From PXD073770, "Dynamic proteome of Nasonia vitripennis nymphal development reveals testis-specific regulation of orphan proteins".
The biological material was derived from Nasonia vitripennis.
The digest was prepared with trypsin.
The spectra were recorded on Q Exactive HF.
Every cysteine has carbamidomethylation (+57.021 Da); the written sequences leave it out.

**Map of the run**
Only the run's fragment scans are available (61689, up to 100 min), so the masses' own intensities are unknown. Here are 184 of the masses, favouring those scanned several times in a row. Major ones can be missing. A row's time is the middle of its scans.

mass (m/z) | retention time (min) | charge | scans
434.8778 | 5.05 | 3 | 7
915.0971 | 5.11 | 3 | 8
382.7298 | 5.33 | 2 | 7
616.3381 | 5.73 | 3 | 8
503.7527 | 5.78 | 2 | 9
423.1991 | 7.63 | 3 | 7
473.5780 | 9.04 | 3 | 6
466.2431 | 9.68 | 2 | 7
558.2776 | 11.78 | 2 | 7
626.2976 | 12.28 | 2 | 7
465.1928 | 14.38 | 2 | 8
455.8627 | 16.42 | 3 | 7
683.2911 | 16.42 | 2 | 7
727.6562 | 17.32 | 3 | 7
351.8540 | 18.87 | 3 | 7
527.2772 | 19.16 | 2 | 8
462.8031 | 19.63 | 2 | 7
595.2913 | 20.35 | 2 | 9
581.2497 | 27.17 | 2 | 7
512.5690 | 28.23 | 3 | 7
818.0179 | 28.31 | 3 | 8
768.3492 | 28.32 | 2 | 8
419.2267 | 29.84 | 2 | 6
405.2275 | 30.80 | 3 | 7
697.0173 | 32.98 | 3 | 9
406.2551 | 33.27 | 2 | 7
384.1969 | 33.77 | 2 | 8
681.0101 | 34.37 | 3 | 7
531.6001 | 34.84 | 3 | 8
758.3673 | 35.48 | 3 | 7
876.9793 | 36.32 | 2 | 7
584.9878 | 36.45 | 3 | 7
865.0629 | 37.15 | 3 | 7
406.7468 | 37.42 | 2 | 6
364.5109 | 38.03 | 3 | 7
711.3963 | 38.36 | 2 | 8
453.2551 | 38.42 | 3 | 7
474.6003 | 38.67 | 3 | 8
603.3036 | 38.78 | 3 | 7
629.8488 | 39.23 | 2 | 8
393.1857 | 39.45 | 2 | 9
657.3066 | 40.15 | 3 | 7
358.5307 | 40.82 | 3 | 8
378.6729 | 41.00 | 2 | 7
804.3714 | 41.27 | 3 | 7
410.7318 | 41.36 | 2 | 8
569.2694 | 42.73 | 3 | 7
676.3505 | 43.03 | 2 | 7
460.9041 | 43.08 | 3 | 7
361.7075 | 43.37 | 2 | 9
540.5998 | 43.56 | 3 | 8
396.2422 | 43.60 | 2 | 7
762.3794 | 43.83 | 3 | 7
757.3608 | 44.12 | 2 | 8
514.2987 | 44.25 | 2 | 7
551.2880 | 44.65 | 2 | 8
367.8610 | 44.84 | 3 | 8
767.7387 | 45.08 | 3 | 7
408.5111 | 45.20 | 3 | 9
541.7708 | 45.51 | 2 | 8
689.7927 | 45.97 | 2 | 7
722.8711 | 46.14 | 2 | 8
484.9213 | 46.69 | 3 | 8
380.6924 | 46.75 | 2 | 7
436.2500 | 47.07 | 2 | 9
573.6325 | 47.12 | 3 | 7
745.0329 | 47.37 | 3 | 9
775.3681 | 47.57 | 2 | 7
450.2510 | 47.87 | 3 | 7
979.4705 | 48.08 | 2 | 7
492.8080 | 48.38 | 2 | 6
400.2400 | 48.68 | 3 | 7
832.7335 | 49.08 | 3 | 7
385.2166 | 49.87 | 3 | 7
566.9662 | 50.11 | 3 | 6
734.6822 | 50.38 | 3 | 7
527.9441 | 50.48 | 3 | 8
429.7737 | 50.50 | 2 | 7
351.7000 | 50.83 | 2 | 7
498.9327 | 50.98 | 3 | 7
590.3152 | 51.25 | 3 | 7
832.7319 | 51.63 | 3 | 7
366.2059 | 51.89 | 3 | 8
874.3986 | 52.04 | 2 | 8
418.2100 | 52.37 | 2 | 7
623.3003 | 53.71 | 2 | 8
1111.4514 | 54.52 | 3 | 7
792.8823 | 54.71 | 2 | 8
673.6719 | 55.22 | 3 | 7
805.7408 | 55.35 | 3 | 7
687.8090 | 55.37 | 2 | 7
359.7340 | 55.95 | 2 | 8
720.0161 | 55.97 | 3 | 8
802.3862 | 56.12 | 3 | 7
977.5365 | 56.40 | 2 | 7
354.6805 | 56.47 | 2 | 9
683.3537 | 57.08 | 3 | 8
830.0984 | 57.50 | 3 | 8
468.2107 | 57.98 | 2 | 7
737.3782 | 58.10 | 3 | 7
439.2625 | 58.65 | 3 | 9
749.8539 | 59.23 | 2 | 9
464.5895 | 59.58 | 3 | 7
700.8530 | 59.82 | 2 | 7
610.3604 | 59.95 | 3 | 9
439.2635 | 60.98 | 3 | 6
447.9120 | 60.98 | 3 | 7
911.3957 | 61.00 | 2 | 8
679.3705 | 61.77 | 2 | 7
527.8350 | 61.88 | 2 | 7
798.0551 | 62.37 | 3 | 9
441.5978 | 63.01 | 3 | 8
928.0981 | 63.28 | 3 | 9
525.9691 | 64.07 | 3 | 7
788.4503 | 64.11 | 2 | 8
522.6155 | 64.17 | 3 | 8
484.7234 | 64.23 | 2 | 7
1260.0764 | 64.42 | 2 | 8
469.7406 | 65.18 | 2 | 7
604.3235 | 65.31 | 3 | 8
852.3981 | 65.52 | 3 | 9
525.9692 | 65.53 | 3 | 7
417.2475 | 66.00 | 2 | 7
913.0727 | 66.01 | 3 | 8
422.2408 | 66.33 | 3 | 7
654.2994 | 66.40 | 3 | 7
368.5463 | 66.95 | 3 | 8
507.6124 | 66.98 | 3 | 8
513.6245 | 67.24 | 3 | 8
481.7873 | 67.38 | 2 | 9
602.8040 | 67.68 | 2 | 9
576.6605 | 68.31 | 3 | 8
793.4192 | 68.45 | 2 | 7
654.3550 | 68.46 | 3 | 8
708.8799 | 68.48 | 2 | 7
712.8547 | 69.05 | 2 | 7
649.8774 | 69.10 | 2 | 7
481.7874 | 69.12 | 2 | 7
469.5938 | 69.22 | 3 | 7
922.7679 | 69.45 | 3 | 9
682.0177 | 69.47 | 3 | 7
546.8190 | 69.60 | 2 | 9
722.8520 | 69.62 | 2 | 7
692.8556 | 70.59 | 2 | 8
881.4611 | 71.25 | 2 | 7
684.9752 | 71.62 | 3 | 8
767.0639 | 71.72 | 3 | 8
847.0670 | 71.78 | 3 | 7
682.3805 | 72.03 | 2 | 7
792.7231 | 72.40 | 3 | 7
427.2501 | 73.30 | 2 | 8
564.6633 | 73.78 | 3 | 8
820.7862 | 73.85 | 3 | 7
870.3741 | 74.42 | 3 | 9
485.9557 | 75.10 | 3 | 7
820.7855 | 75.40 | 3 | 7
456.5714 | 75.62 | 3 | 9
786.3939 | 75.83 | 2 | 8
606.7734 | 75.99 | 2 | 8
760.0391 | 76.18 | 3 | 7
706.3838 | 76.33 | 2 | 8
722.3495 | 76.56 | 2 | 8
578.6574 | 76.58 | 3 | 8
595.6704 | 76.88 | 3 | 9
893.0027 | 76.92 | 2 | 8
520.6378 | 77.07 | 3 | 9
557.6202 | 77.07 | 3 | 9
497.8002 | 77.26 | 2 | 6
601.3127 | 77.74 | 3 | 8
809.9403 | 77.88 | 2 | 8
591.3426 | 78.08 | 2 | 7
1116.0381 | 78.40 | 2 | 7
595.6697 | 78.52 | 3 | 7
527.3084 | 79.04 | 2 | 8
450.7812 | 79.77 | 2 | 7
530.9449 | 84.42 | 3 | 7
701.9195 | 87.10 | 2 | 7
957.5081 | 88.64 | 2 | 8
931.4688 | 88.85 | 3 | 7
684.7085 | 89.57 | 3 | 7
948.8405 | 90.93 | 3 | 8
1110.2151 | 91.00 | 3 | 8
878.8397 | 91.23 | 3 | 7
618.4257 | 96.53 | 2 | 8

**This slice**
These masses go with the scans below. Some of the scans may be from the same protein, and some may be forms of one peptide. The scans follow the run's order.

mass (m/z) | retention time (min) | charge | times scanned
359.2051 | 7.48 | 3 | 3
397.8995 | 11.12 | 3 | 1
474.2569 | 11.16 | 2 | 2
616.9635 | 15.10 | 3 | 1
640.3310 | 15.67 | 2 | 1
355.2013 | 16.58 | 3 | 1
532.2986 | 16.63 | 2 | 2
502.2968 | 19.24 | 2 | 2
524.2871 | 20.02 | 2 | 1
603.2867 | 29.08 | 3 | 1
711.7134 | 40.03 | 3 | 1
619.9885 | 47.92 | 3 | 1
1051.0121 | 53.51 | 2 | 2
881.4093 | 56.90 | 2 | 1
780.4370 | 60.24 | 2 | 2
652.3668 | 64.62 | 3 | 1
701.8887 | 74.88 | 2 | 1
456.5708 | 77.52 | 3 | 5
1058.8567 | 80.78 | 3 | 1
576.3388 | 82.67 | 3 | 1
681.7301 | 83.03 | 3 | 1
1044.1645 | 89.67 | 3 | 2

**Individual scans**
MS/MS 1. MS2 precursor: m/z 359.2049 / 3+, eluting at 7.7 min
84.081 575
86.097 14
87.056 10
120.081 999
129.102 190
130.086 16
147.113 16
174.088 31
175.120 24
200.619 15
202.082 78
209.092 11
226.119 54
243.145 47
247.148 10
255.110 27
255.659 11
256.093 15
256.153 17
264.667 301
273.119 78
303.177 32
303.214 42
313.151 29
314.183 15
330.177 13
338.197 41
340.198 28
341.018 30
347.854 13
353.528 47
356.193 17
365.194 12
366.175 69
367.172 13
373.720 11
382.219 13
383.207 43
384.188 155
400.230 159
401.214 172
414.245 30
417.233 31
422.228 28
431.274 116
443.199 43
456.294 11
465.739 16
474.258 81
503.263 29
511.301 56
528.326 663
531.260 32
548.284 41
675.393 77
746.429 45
What it could be: {"KNSAFPQRK": 0.99}
From: Large ribosomal subunit protein uL29 (100121722, A0A7M7G4G3)
Explained peaks: 84.081 (imm K-NH3), 87.056 (imm N), 120.081 (imm F), 129.102 (y1-H2O), 130.086 (y1-NH3), 147.113 (y1), 174.088 (internal NS-CO), 202.082 (internal NS), 226.119 (b2-NH3), 243.145 (b2), 255.110 (internal NSA-H2O), 256.153 (y4-NH3^2+), 264.667 (y4^2+), 273.119 (internal NSA), 303.214 (y2), 313.151 (b3-NH3), 330.177 (b3), 338.197 (y5^2+), 353.528 (p-NH3^3+), 373.720 (y6^2+), 382.219 (internal PQR), 383.207 (b4-H2O), 384.188 (b4-NH3), 401.214 (b4), 414.245 (y3-NH3), 417.233 (y7^2+), 431.274 (y3), 465.739 (y8-NH3^2+), 474.258 (y8^2+), 511.301 (y4-NH3), 528.326 (y4), 531.260 (b5-NH3), 548.284 (b5), 675.393 (y5), 746.429 (y6)

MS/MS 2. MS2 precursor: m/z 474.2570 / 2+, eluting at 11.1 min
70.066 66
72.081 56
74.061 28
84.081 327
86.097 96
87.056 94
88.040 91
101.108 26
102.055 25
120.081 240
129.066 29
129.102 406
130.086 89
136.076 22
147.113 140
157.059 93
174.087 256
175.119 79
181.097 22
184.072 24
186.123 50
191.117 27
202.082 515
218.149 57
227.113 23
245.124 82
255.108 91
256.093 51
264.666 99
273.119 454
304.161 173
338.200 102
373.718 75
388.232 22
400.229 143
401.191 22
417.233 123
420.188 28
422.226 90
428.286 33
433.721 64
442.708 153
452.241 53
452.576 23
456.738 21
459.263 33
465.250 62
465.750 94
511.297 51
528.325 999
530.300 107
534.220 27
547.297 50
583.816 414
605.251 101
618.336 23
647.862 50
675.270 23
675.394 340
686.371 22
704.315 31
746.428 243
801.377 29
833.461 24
Against scan 1, this peptide measures about 128.09 Da lighter. The peaks in common include scan 1's y1, y4, y4^2+, y5, y5^2+, y6, y6^2+ and y7^2+. Shifted by that mass: that scan's b3 to 202.082 (b2 here), b4 to 273.119 (b3 here), b5 to 420.188 (b4 here).
What it could be: {"NSAFPQRK": 0.99}
From: Large ribosomal subunit protein uL29 (100121722, A0A7M7G4G3)
Explained peaks: 70.066 (imm P), 84.081 (imm K-NH3), 87.056 (a1), 101.108 (imm K), 120.081 (imm F), 129.102 (y1-H2O), 130.086 (y1-NH3), 147.113 (y1), 174.087 (a2), 184.072 (b2-H2O), 202.082 (b2), 245.124 (a3), 255.108 (b3-H2O), 256.093 (b3-NH3), 264.666 (y4^2+), 273.119 (b3), 338.200 (y5^2+), 373.718 (y6^2+), 417.233 (y7^2+), 420.188 (b4), 465.250 (p-H2O^2+), 511.297 (y4-NH3), 528.325 (y4), 675.394 (y5), 746.428 (y6), 833.461 (y7)

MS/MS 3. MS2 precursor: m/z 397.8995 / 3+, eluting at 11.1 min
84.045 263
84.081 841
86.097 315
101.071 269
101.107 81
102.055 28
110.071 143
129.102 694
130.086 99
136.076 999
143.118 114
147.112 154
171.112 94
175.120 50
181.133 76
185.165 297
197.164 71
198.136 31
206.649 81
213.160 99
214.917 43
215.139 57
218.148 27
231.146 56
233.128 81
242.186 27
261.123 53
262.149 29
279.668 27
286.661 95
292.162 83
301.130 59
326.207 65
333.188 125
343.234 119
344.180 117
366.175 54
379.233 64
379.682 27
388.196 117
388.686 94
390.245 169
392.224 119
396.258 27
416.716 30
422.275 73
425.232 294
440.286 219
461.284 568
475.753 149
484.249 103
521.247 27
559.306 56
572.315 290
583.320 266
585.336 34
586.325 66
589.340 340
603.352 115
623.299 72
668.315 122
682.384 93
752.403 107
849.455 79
What it could be: {"KLTPYQASRK": 0.99}
From: Large ribosomal subunit protein uL29 (100121722, A0A7M7G4G3)
Explained peaks: 84.045 (imm Q-NH3), 84.081 (imm K-NH3), 86.097 (imm L/I), 101.071 (imm Q), 101.107 (a1), 129.102 (y1-H2O), 130.086 (y1-NH3), 136.076 (imm Y), 147.112 (y1), 215.139 (internal LT), 231.146 (y4^2+), 233.128 (internal PY-CO), 242.186 (b2), 261.123 (internal PY), 286.661 (y5-NH3^2+), 326.207 (b3-NH3), 343.234 (b3), 390.245 (y3), 392.224 (p-NH3^3+), 416.716 (y7-NH3^2+), 422.275 (b4-H2O), 425.232 (y7^2+), 440.286 (b4), 461.284 (y4), 475.753 (y8^2+), 572.315 (y5-NH3), 585.336 (b5-H2O), 586.325 (b5-NH3), 589.340 (y5), 603.352 (b5), 752.403 (y6), 849.455 (y7)

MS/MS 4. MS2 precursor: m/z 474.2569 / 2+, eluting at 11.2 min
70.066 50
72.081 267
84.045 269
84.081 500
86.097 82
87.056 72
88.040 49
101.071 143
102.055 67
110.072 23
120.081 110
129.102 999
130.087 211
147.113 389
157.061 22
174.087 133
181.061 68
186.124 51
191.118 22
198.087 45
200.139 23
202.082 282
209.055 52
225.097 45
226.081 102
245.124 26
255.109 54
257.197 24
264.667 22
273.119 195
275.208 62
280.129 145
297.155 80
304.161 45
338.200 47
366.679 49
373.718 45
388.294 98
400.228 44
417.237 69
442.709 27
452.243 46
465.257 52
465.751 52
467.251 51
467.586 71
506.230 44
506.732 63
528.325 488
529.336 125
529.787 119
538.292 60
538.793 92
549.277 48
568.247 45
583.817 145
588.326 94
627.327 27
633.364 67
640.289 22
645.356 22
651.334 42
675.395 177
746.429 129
The same precursor as scan 2 and at about the same time. The peaks in common include scan 2's y1, y4, y4^2+, y5, y5^2+, y6, y6^2+ and y7^2+.
What it could be: {"NSAFPQRK": 0.99}
From: Large ribosomal subunit protein uL29 (100121722, A0A7M7G4G3)
Explained peaks: 70.066 (imm P), 84.045 (imm Q-NH3), 84.081 (imm K-NH3), 87.056 (a1), 101.071 (imm Q), 120.081 (imm F), 129.102 (y1-H2O), 130.087 (y1-NH3), 147.113 (y1), 174.087 (a2), 202.082 (b2), 245.124 (a3), 255.109 (b3-H2O), 264.667 (y4^2+), 273.119 (b3), 338.200 (y5^2+), 373.718 (y6^2+), 417.237 (y7^2+), 528.325 (y4), 675.395 (y5), 746.429 (y6)

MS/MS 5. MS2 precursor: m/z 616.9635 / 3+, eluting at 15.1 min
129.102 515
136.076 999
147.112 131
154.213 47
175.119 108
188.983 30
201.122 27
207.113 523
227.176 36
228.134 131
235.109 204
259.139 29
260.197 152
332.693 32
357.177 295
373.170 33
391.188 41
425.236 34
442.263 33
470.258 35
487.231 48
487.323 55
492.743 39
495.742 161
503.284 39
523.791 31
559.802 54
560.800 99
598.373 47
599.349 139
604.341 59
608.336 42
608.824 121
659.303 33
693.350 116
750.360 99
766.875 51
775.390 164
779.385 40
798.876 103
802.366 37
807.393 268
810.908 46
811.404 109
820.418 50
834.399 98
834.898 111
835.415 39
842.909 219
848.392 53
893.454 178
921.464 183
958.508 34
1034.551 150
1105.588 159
What it could be: {"YANNSNYKNDTM[+15.9949]IRK isolated at M+1": 0.99}
From: Mago nashi (100120567, A0A7M7GHZ9)
Explained peaks: 129.102 (y1-H2O), 136.076 (imm Y), 147.112 (y1), 207.113 (a2), 235.109 (b2), 332.693 (y5^2+), 693.350 (y11^2+), 750.360 (y12^2+), 775.390 (y13-CH4SO^2+), 798.876 (y13-NH3^2+), 807.393 (y13^2+), 810.908 (y14-CH4SO^2+), 811.404 (y14-CH4SO^2+ M+1), 834.399 (y14-NH3^2+), 834.898 (y14-NH3^2+ M+1), 842.909 (y14^2+), 893.454 (y7)

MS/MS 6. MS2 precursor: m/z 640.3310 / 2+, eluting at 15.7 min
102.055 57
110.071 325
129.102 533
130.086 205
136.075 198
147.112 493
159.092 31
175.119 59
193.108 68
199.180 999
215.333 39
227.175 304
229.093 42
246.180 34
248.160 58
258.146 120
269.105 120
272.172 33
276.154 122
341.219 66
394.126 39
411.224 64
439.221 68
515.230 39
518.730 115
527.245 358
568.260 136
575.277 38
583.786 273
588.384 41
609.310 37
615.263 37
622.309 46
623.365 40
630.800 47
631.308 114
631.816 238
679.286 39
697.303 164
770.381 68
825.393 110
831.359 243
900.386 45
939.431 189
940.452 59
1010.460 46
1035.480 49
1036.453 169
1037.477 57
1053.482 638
What it could be: {"LINNKEEYEK": 0.99}
From: ubiquitinyl hydrolase 1 (100118027, A0A7M7G4C3)
Explained peaks: 102.055 (imm E), 129.102 (y1-H2O), 130.086 (y1-NH3), 136.075 (imm Y), 147.112 (y1), 199.180 (a2), 227.175 (b2), 229.093 (internal NN), 258.146 (y2-H2O), 276.154 (y2), 341.219 (b3), 439.221 (y3), 518.730 (y8-NH3^2+), 527.245 (y8^2+), 568.260 (y4), 575.277 (y9-NH3^2+), 583.786 (y9^2+), 631.816 (p-NH3^2+), 679.286 (y5-H2O), 697.303 (y5), 825.393 (y6), 939.431 (y7), 1035.480 (y8-H2O), 1036.453 (y8-NH3), 1053.482 (y8)

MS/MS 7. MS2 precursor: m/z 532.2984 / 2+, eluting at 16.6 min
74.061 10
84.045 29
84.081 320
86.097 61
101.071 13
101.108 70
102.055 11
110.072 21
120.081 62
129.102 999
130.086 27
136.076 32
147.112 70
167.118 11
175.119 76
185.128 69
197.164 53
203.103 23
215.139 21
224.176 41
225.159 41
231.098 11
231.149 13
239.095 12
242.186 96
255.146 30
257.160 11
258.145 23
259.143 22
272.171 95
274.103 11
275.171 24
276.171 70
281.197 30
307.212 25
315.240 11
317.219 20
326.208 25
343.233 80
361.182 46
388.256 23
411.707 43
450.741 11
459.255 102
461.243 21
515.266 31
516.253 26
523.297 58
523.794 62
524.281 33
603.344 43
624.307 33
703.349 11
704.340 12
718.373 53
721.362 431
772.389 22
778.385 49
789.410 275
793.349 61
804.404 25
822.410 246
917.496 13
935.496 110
Compared with scan 3, the neutral mass is about 128.09 Da lighter. The peaks in common include scan 3's b2, b3 and b5. Moved by the same mass, divided by the ion's charge: that scan's y5 to 461.243 (y4 here), y6 to 624.307 (y5 here), y7 to 721.362 (y6 here), y7^2+ to 361.182 (y6^2+ here), y8^2+ to 411.707 (y7^2+ here).
What it could be: {"KLTPYQASR": 0.99}
From: Large ribosomal subunit protein uL29 (100121722, A0A7M7G4G3)
Explained peaks: 74.061 (imm T), 84.045 (imm Q-NH3), 84.081 (imm K-NH3), 86.097 (imm L/I), 101.071 (imm Q), 101.108 (a1), 136.076 (imm Y), 175.119 (y1), 224.176 (b2-H2O), 225.159 (b2-NH3), 242.186 (b2), 315.240 (a3), 326.208 (b3-NH3), 343.233 (b3), 361.182 (y6^2+), 411.707 (y7^2+), 461.243 (y4), 523.297 (p-H2O^2+), 523.794 (p-H2O^2+ M+1), 603.344 (b5), 624.307 (y5), 703.349 (y6-H2O), 704.340 (y6-NH3), 721.362 (y6), 804.404 (y7-H2O), 822.410 (y7), 917.496 (y8-H2O), 935.496 (y8)

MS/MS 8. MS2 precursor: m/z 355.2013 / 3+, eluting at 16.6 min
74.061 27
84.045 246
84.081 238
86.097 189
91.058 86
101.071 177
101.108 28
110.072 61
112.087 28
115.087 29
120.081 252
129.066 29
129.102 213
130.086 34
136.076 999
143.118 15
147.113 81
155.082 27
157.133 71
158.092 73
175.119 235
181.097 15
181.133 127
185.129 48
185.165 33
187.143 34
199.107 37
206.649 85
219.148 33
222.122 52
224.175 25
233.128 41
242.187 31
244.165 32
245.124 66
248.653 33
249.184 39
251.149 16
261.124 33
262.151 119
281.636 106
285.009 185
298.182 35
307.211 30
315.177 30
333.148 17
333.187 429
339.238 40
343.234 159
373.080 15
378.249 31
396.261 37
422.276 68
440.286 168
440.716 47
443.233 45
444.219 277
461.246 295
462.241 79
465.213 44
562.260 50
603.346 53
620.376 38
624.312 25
The same neutral mass as scan 7, in a different charge state and at about the same time. Recurring here: that scan's b2, b3, b5, y1, y4 and y5.
What it could be: {"KLTPYQASR": 0.99}
From: Large ribosomal subunit protein uL29 (100121722, A0A7M7G4G3)
Explained peaks: 74.061 (imm T), 84.045 (imm Q-NH3), 84.081 (imm K-NH3), 86.097 (imm L/I), 101.071 (imm Q), 101.108 (a1), 112.087 (imm R-NH3), 136.076 (imm Y), 158.092 (y1-NH3), 175.119 (y1), 181.097 (internal TP-H2O), 199.107 (internal TP), 222.122 (y4-H2O^2+), 224.175 (b2-H2O), 233.128 (internal PY-CO), 242.187 (b2), 245.124 (y2-NH3), 261.124 (internal PY), 262.151 (y2), 315.177 (y3-H2O), 333.187 (y3), 343.234 (b3), 422.276 (b4-H2O), 440.286 (b4), 443.233 (y4-H2O), 444.219 (y4-NH3), 461.246 (y4), 603.346 (b5), 624.312 (y5)

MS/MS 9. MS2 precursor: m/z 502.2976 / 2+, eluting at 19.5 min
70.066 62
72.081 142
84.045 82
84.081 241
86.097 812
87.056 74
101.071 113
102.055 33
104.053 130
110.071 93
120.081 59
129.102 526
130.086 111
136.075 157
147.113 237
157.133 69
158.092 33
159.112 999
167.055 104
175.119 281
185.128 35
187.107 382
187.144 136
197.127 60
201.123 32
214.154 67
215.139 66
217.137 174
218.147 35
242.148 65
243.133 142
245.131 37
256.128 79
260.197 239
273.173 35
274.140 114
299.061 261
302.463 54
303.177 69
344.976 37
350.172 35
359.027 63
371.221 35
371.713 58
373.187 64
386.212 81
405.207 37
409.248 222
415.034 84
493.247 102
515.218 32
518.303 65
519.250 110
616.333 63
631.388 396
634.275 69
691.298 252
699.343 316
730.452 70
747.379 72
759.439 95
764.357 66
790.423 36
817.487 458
What it could be: none found

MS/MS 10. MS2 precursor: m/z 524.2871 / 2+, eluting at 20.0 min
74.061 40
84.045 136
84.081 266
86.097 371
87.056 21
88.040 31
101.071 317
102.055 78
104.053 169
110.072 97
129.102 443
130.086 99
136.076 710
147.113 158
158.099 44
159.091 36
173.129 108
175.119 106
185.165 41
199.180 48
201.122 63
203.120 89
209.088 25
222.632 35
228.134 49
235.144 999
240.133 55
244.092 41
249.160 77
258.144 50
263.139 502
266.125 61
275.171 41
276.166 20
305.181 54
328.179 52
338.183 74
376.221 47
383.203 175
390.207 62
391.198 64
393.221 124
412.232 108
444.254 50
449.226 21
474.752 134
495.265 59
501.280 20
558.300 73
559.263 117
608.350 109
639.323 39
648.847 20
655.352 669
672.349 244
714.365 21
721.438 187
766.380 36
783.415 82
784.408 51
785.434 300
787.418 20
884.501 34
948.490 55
What it could be: {"VYIIM[+15.9949]HQK": 0.99}
From: Large ribosomal subunit protein uL29 (100121722, A0A7M7G4G3)
Explained peaks: 84.045 (imm Q-NH3), 84.081 (imm K-NH3), 86.097 (imm L/I), 101.071 (imm Q), 104.053 (imm M), 110.072 (imm H), 129.102 (y1-H2O), 130.086 (y1-NH3), 136.076 (imm Y), 147.113 (y1), 235.144 (a2), 258.144 (y2-NH3), 263.139 (b2), 266.125 (internal HQ), 275.171 (y2), 376.221 (b3), 393.221 (y6^2+), 412.232 (y3), 474.752 (y7^2+), 495.265 (y4-CH4SO), 559.263 (y4), 608.350 (y5-CH4SO), 672.349 (y5), 721.438 (y6-CH4SO), 785.434 (y6), 884.501 (y7-CH4SO), 948.490 (y7)

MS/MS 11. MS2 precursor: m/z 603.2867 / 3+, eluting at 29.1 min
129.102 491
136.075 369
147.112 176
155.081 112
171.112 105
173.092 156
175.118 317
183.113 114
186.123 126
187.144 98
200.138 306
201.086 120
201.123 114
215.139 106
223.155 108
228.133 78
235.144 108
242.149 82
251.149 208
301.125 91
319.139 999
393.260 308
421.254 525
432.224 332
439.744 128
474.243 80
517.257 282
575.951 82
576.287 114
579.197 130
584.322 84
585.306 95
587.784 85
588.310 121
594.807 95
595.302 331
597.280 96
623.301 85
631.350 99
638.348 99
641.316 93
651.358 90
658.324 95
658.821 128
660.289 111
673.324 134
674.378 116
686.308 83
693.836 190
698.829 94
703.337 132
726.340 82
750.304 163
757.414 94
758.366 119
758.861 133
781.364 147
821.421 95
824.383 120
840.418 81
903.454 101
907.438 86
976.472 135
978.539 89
What it could be: {"EAYVHQCVM[+15.9949]EELKR": 0.90}
From: Mago nashi (100120567, A0A7M7GHZ9)
Explained peaks: 136.075 (imm Y), 173.092 (a2), 175.118 (y1), 200.138 (y3-NH3^2+), 201.086 (b2), 597.280 (p-H2O^3+), 641.316 (y10-CH4SO^2+), 673.324 (y10^2+), 674.378 (y5), 757.414 (y6-CH4SO), 821.421 (y6), 903.454 (y7-NH3)

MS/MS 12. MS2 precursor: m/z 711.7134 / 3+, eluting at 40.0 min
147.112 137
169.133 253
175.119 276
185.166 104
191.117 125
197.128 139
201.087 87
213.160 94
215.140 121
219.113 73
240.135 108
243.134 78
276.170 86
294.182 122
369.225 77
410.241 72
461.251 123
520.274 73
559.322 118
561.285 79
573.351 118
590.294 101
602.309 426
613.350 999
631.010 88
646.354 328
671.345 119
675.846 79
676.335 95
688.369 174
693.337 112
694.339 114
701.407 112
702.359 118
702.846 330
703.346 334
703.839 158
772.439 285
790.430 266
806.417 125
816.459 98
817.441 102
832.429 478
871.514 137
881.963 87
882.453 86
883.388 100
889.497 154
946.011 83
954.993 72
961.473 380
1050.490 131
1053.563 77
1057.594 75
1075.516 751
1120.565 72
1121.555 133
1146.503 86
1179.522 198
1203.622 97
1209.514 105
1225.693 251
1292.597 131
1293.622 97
What it could be: {"IEKEIQDSTSLVGEKESLK": 0.90}
From: ubiquitinyl hydrolase 1 (100118027, A0A7M7G4C3)
Explained peaks: 147.112 (y1), 215.140 (a2), 243.134 (b2), 613.350 (b5), 631.010 (y17^3+), 790.430 (y7), 817.441 (y15^2+), 881.963 (y16^2+), 889.497 (y8), 946.011 (y17^2+)

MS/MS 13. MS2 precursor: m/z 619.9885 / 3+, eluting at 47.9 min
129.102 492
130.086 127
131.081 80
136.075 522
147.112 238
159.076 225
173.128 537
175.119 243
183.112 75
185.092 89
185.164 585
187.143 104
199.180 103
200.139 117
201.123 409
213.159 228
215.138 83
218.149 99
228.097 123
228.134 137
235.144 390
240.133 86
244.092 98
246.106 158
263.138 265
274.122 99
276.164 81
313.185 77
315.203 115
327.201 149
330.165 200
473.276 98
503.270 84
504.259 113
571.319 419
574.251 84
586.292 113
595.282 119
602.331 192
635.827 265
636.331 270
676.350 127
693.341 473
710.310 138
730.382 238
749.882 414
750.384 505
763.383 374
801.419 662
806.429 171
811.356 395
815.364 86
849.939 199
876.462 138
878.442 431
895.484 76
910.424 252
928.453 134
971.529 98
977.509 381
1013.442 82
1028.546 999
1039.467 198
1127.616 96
What it could be: {"TGSLLDVNQSRDPEGLR isolated at M+1": 0.99}
From: Mago nashi (100120567, A0A7M7GHZ9)
Explained peaks: 131.081 (a2), 159.076 (b2), 175.119 (y1), 228.097 (b3-H2O), 246.106 (b3), 571.319 (y5), 586.292 (y10^2+), 635.827 (y11^2+), 636.331 (y11^2+ M+1), 693.341 (y12^2+), 749.882 (y13^2+), 750.384 (y13^2+ M+1), 806.429 (y14^2+), 849.939 (y15^2+), 878.442 (y16^2+)

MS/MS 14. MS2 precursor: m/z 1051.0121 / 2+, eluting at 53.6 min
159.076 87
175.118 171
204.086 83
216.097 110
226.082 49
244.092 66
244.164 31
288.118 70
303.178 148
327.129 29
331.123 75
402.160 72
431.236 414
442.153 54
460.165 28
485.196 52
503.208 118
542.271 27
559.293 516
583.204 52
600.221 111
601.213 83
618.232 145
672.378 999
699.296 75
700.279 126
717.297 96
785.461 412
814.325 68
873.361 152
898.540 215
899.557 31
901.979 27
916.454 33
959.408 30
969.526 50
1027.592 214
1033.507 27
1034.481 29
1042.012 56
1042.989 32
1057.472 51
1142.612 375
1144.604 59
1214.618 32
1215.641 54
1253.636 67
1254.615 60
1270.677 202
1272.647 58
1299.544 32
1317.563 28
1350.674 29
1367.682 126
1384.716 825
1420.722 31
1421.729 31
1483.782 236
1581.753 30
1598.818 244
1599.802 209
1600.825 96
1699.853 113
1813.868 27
What it could be: {"SAENTDVNQDELILQQQR": 0.99}
From: ubiquitinyl hydrolase 1 (100118027, A0A7M7G4C3)
Explained peaks: 159.076 (b2), 175.118 (y1), 216.097 (internal NT), 226.082 (internal EN-H2O), 244.092 (internal EN), 288.118 (b3), 303.178 (y2), 331.123 (internal NTD), 402.160 (b4), 431.236 (y3), 460.165 (internal ENTD), 485.196 (b5-H2O), 503.208 (b5), 542.271 (y4-NH3), 559.293 (y4), 600.221 (b6-H2O), 601.213 (b6-NH3), 618.232 (b6), 672.378 (y5), 699.296 (b7-H2O), 700.279 (b7-NH3), 717.297 (b7), 785.461 (y6), 814.325 (b8-NH3), 898.540 (y7), 959.408 (b9), 1027.592 (y8), 1042.012 (p-H2O^2+), 1142.612 (y9), 1253.636 (y10-NH3), 1270.677 (y10), 1367.682 (y11-NH3), 1384.716 (y11), 1483.782 (y12), 1598.818 (y13), 1699.853 (y14)

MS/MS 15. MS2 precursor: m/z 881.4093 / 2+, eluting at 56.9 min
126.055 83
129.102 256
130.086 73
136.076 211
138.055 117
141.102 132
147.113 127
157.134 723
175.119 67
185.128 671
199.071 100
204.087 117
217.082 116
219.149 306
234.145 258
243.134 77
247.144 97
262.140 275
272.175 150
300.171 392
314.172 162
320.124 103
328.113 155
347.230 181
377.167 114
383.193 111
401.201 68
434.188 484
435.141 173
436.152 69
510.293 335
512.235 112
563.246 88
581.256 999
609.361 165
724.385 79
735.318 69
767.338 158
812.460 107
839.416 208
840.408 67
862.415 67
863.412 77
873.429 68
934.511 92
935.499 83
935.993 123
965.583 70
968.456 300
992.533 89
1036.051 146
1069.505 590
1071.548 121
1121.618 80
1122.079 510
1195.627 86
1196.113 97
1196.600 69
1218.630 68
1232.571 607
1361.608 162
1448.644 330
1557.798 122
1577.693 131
What it could be: {"ALESEYTEDDVYLSK": 0.99}
From: ubiquitinyl hydrolase 1 (100118027, A0A7M7G4C3)
Explained peaks: 129.102 (y1-H2O), 130.086 (y1-NH3), 136.076 (imm Y), 147.113 (y1), 157.134 (a2), 185.128 (b2), 199.071 (internal ES-H2O), 217.082 (internal ES), 234.145 (y2), 243.134 (internal LE), 314.172 (b3), 347.230 (y3), 383.193 (b4-H2O), 401.201 (b4), 510.293 (y4), 512.235 (b5-H2O), 609.361 (y5), 724.385 (y6), 839.416 (y7), 968.456 (y8), 1069.505 (y9), 1232.571 (y10), 1361.608 (y11), 1448.644 (y12), 1577.693 (y13)

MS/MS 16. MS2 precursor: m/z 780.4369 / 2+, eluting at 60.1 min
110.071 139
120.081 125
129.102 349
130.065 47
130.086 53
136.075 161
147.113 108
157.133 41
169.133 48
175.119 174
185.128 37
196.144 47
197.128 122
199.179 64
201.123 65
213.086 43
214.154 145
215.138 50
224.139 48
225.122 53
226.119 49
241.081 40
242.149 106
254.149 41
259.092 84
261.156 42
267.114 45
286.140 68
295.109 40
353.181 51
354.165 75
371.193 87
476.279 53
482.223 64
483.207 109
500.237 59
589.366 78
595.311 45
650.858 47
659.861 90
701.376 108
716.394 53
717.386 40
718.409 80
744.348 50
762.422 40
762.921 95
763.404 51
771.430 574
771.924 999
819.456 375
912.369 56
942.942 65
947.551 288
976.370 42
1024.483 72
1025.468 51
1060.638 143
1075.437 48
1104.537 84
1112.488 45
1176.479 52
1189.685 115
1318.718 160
What it could be: {"QLEELKTELTSLR": 0.99}
From: Large ribosomal subunit protein uL29 (100121722, A0A7M7G4G3)
Explained peaks: 175.119 (y1), 197.128 (internal LT-H2O), 201.123 (internal SL), 214.154 (a2), 215.138 (internal LT), 224.139 (b2-H2O), 225.122 (b2-NH3), 241.081 (internal EE-H2O), 242.149 (b2), 259.092 (internal EE), 353.181 (b3-H2O), 354.165 (b3-NH3), 371.193 (b3), 476.279 (y4), 482.223 (b4-H2O), 483.207 (b4-NH3), 500.237 (b4), 589.366 (y5), 595.311 (b5-H2O), 650.858 (y11-H2O^2+), 659.861 (y11^2+), 701.376 (y6-NH3), 716.394 (y12^2+), 718.409 (y6), 771.430 (p-H2O^2+), 771.924 (p-NH3^2+), 819.456 (y7), 947.551 (y8), 1060.638 (y9), 1189.685 (y10), 1318.718 (y11)

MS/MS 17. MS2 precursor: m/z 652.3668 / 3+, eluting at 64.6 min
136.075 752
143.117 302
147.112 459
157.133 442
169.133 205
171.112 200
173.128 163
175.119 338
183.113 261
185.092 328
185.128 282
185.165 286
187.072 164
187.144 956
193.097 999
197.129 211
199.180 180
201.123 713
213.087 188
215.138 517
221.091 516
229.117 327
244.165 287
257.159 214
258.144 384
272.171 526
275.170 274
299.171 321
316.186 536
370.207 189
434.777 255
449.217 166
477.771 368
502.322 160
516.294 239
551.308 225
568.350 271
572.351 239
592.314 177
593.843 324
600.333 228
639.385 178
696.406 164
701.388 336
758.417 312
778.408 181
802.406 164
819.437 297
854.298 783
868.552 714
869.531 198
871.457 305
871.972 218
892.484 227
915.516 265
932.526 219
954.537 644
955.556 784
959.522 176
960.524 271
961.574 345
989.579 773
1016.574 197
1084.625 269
What it could be: no confident match

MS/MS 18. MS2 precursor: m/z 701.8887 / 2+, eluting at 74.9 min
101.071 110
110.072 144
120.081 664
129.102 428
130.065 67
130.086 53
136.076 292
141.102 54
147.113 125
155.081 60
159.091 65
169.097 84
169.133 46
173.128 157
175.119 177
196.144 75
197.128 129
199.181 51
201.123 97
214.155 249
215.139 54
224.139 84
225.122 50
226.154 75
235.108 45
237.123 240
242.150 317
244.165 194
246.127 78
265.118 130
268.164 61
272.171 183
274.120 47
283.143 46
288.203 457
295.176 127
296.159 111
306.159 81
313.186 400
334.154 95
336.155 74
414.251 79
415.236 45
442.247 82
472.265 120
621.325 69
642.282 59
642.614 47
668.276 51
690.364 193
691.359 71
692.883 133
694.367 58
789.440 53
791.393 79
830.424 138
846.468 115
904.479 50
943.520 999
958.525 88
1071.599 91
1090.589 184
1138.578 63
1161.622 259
What it could be: {"LQALSGPFAETLR": 0.50}
From: Potassium channel domain-containing protein (A0A7M7GCF5), if the peptide is right
Explained peaks: 101.071 (imm Q), 120.081 (imm F), 175.119 (y1), 214.155 (a2), 224.139 (b2-H2O), 225.122 (b2-NH3), 242.150 (b2), 288.203 (y2), 295.176 (b3-H2O), 296.159 (b3-NH3), 313.186 (b3), 692.883 (p-H2O^2+), 1090.589 (y10), 1161.622 (y11)

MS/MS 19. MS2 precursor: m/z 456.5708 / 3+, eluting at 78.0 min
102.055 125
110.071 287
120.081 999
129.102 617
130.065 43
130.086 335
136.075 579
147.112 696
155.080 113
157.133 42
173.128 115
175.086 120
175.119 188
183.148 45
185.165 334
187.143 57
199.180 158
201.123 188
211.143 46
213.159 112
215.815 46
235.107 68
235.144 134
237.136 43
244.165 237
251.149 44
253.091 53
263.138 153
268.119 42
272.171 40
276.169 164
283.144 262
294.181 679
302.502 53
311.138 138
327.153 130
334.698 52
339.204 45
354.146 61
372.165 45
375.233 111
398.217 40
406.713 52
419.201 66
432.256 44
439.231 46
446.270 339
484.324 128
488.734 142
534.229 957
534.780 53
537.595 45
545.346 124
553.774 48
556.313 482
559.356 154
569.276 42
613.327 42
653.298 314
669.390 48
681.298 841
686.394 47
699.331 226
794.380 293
What it could be: none found

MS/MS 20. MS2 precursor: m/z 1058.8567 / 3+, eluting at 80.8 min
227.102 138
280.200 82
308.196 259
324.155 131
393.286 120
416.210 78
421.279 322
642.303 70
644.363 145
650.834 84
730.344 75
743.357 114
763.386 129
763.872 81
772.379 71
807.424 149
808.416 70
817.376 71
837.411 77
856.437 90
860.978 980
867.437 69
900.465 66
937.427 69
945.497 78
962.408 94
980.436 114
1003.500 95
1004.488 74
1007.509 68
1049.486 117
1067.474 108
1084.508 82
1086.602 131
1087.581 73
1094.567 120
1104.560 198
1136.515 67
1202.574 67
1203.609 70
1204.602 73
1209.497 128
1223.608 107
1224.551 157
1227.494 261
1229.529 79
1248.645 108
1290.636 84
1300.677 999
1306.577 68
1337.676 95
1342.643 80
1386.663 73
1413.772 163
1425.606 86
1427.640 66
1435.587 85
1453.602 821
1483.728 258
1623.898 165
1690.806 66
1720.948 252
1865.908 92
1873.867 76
What it could be: {"YQTVHTSYSCPEPPIIPVTFLTSSSYAK isolated at M+1": 0.99}
From: Neurexin-4 (A0A7M7Q7P0)
Explained peaks: 227.102 (internal PE), 308.196 (internal PPI), 324.155 (internal PEP), 421.279 (internal PPII), 642.303 (y6), 650.834 (y12^2+), 730.344 (b6), 743.357 (y7), 817.376 (b7), 856.437 (y8), 860.978 (y16^2+), 937.427 (b16^2+), 980.436 (b8), 1003.500 (y9), 1049.486 (b9-H2O), 1067.474 (b9), 1104.560 (y10), 1203.609 (y11), 1204.602 (y11 M+1), 1209.497 (b10-H2O), 1227.494 (b10), 1300.677 (y12), 1306.577 (b11-H2O), 1413.772 (y13), 1425.606 (a12), 1435.587 (b12-H2O), 1453.602 (b12), 1623.898 (y15), 1720.948 (y16), 1873.867 (b16)

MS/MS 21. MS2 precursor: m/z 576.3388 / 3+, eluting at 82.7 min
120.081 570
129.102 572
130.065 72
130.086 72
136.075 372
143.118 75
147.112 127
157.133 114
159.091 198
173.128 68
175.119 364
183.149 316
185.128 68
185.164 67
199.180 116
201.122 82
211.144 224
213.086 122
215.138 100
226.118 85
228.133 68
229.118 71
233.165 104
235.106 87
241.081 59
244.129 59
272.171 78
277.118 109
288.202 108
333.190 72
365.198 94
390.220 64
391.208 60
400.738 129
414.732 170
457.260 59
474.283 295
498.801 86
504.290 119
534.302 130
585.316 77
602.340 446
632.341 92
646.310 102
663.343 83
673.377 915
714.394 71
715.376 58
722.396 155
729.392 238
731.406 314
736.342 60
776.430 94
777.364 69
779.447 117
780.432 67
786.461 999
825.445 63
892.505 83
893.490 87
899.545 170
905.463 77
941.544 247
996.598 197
What it could be: {"LNKFEVPIIAQWIR": 0.99}
From: Neurexin-4 (A0A7M7Q7P0)
Explained peaks: 120.081 (imm F), 157.133 (internal IA-CO), 159.091 (imm W), 175.119 (y1), 183.149 (internal PI-CO), 185.128 (internal IA), 201.122 (internal EV-CO), 211.144 (internal PI), 228.133 (b2), 229.118 (internal EV), 277.118 (internal FE), 288.202 (y2), 414.732 (b7^2+), 457.260 (y3-NH3), 474.283 (y3), 498.801 (y8^2+), 585.316 (y4-NH3), 602.340 (y4), 632.341 (b5), 673.377 (y5), 731.406 (b6), 786.461 (y6), 899.545 (y7), 941.544 (b8), 996.598 (y8)

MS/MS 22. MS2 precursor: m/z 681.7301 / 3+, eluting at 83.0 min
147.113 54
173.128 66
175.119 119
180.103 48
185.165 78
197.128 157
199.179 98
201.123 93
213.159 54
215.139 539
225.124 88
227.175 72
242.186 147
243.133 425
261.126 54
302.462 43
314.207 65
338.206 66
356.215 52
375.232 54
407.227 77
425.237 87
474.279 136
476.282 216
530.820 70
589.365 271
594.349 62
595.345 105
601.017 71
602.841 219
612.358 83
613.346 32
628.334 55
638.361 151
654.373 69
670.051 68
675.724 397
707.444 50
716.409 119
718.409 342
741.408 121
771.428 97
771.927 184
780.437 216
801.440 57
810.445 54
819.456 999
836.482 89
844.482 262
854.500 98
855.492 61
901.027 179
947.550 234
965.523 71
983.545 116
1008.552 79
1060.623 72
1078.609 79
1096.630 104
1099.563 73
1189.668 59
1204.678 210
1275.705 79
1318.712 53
Compared with scan 16, this peptide measures about 483.31 Da heavier. The peaks in common include that scan's y5, y6, y7, y8, y9, y10, y11 and y12^2+. Shifted by that mass: scan 16's b3 to 854.500 (b7 here), b4 to 983.545 (b8 here).
What it could be: {"ELLKQLEELKTELTSLR": 0.99}
From: Large ribosomal subunit protein uL29 (100121722, A0A7M7G4G3)
Explained peaks: 173.128 (internal SL-CO), 175.119 (y1), 199.179 (internal LL-CO), 201.123 (internal SL), 215.139 (a2), 225.124 (b2-H2O), 227.175 (internal LL), 242.186 (internal LK), 243.133 (b2), 338.206 (b3-H2O), 356.215 (b3), 375.232 (y3), 474.279 (y8^2+), 476.282 (y4), 530.820 (y9^2+), 589.365 (y5), 594.349 (b5-H2O), 595.345 (y10^2+), 601.017 (y15^3+), 654.373 (b11-H2O^2+), 675.724 (p-H2O^3+), 707.444 (b6-H2O), 716.409 (y12^2+), 718.409 (y6), 771.428 (y13-H2O^2+), 771.927 (y13-NH3^2+), 780.437 (y13^2+), 801.440 (y7-H2O), 819.456 (y7), 836.482 (b7-H2O), 844.482 (y14^2+), 854.500 (b7), 901.027 (y15^2+), 947.550 (y8), 965.523 (b8-H2O), 983.545 (b8), 1060.623 (y9), 1078.609 (b9-H2O), 1096.630 (b9), 1189.668 (y10), 1318.712 (y11)

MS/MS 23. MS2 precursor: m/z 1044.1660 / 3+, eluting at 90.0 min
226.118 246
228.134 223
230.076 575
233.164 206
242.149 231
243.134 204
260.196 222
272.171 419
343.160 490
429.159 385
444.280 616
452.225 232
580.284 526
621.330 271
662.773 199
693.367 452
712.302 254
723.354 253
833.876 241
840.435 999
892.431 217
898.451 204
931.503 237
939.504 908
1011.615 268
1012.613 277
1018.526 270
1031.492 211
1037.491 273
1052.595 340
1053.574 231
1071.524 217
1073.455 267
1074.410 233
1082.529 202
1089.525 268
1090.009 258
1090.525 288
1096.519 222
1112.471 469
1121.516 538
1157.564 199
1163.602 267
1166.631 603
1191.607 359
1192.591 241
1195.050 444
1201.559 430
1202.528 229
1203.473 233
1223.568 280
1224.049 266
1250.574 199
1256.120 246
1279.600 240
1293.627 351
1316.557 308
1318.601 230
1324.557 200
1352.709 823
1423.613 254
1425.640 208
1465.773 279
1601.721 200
What it could be: {"DNLVELGFPQFTVEDFHDTFM[+15.9949]EVIDR isolated at M+1": 0.60}
From: ubiquitinyl hydrolase 1 (100118027, A0A7M7G4C3), if the peptide is right
Explained peaks: 230.076 (b2), 343.160 (b3), 723.354 (b7-H2O), 1096.519 (b10-NH3), 1121.516 (y18^2+), 1195.050 (y19^2+), 1223.568 (y20^2+), 1425.640 (y11)

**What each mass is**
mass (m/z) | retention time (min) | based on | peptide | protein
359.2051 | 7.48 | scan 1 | KNSAFPQRK | Large ribosomal subunit protein uL29 (A0A7M7G4G3)
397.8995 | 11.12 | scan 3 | KLTPYQASRK | Large ribosomal subunit protein uL29 (A0A7M7G4G3)
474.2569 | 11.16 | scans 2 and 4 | NSAFPQRK | Large ribosomal subunit protein uL29 (A0A7M7G4G3)
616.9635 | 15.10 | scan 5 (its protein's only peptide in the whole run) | YANNSNYKNDTM[+15.9949]IRK isolated at M+1 | Mago nashi (A0A7M7GHZ9) (rests on one peptide)
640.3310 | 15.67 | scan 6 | LINNKEEYEK | ubiquitinyl hydrolase 1 (A0A7M7G4C3)
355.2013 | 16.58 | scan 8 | KLTPYQASR | Large ribosomal subunit protein uL29 (A0A7M7G4G3)
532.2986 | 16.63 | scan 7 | KLTPYQASR | Large ribosomal subunit protein uL29 (A0A7M7G4G3)
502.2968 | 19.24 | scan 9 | unknown | -
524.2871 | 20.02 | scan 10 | VYIIM[+15.9949]HQK | Large ribosomal subunit protein uL29 (A0A7M7G4G3)
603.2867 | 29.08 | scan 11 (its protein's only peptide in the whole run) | EAYVHQCVM[+15.9949]EELKR | Mago nashi (A0A7M7GHZ9) (rests on one peptide)
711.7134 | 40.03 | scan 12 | IEKEIQDSTSLVGEKESLK | ubiquitinyl hydrolase 1 (A0A7M7G4C3)
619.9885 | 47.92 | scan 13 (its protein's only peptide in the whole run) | TGSLLDVNQSRDPEGLR isolated at M+1 | Mago nashi (A0A7M7GHZ9) (rests on one peptide)
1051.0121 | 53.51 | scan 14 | SAENTDVNQDELILQQQR | ubiquitinyl hydrolase 1 (A0A7M7G4C3)
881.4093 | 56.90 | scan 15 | ALESEYTEDDVYLSK | ubiquitinyl hydrolase 1 (A0A7M7G4C3)
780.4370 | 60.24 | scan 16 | QLEELKTELTSLR | Large ribosomal subunit protein uL29 (A0A7M7G4G3)
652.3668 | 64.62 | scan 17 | unknown | -
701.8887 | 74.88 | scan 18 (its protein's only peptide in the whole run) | LQALSGPFAETLR (uncertain) | Potassium channel domain-containing protein (A0A7M7GCF5), if the peptide is right (rests on one peptide)
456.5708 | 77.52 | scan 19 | unknown | -
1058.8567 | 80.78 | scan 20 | YQTVHTSYSCPEPPIIPVTFLTSSSYAK isolated at M+1 | Neurexin-4 (A0A7M7Q7P0)
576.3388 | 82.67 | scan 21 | LNKFEVPIIAQWIR | Neurexin-4 (A0A7M7Q7P0)
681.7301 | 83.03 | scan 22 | ELLKQLEELKTELTSLR | Large ribosomal subunit protein uL29 (A0A7M7G4G3)
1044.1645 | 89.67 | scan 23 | DNLVELGFPQFTVEDFHDTFM[+15.9949]EVIDR isolated at M+1 (uncertain) | ubiquitinyl hydrolase 1 (A0A7M7G4C3), if the peptide is right

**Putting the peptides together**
- Scans 1, 2, 3, 4, 7, 8, 10, 16 and 22: 7 peptides of Large ribosomal subunit protein uL29 (100121722, A0A7M7G4G3). These scans cover residues 16-32, 57-64, 94-103 and 110-118 of its 123 residues.
- Scans 5, 11 and 13: 3 peptides of Mago nashi (100120567, A0A7M7GHZ9). These scans cover residues 34-62 and 104-120 of its 146 residues.
- Scans 6, 12, 14 and 15: 4 peptides of ubiquitinyl hydrolase 1 (100118027, A0A7M7G4C3). These scans cover residues 10-27, 29-62 and 95-104 of its 264 residues. Scan 23 may belong here too.
- Scans 20 and 21: 2 peptides of Neurexin-4 (A0A7M7Q7P0). These scans cover residues 137-150 and 344-371 of its 1269 residues.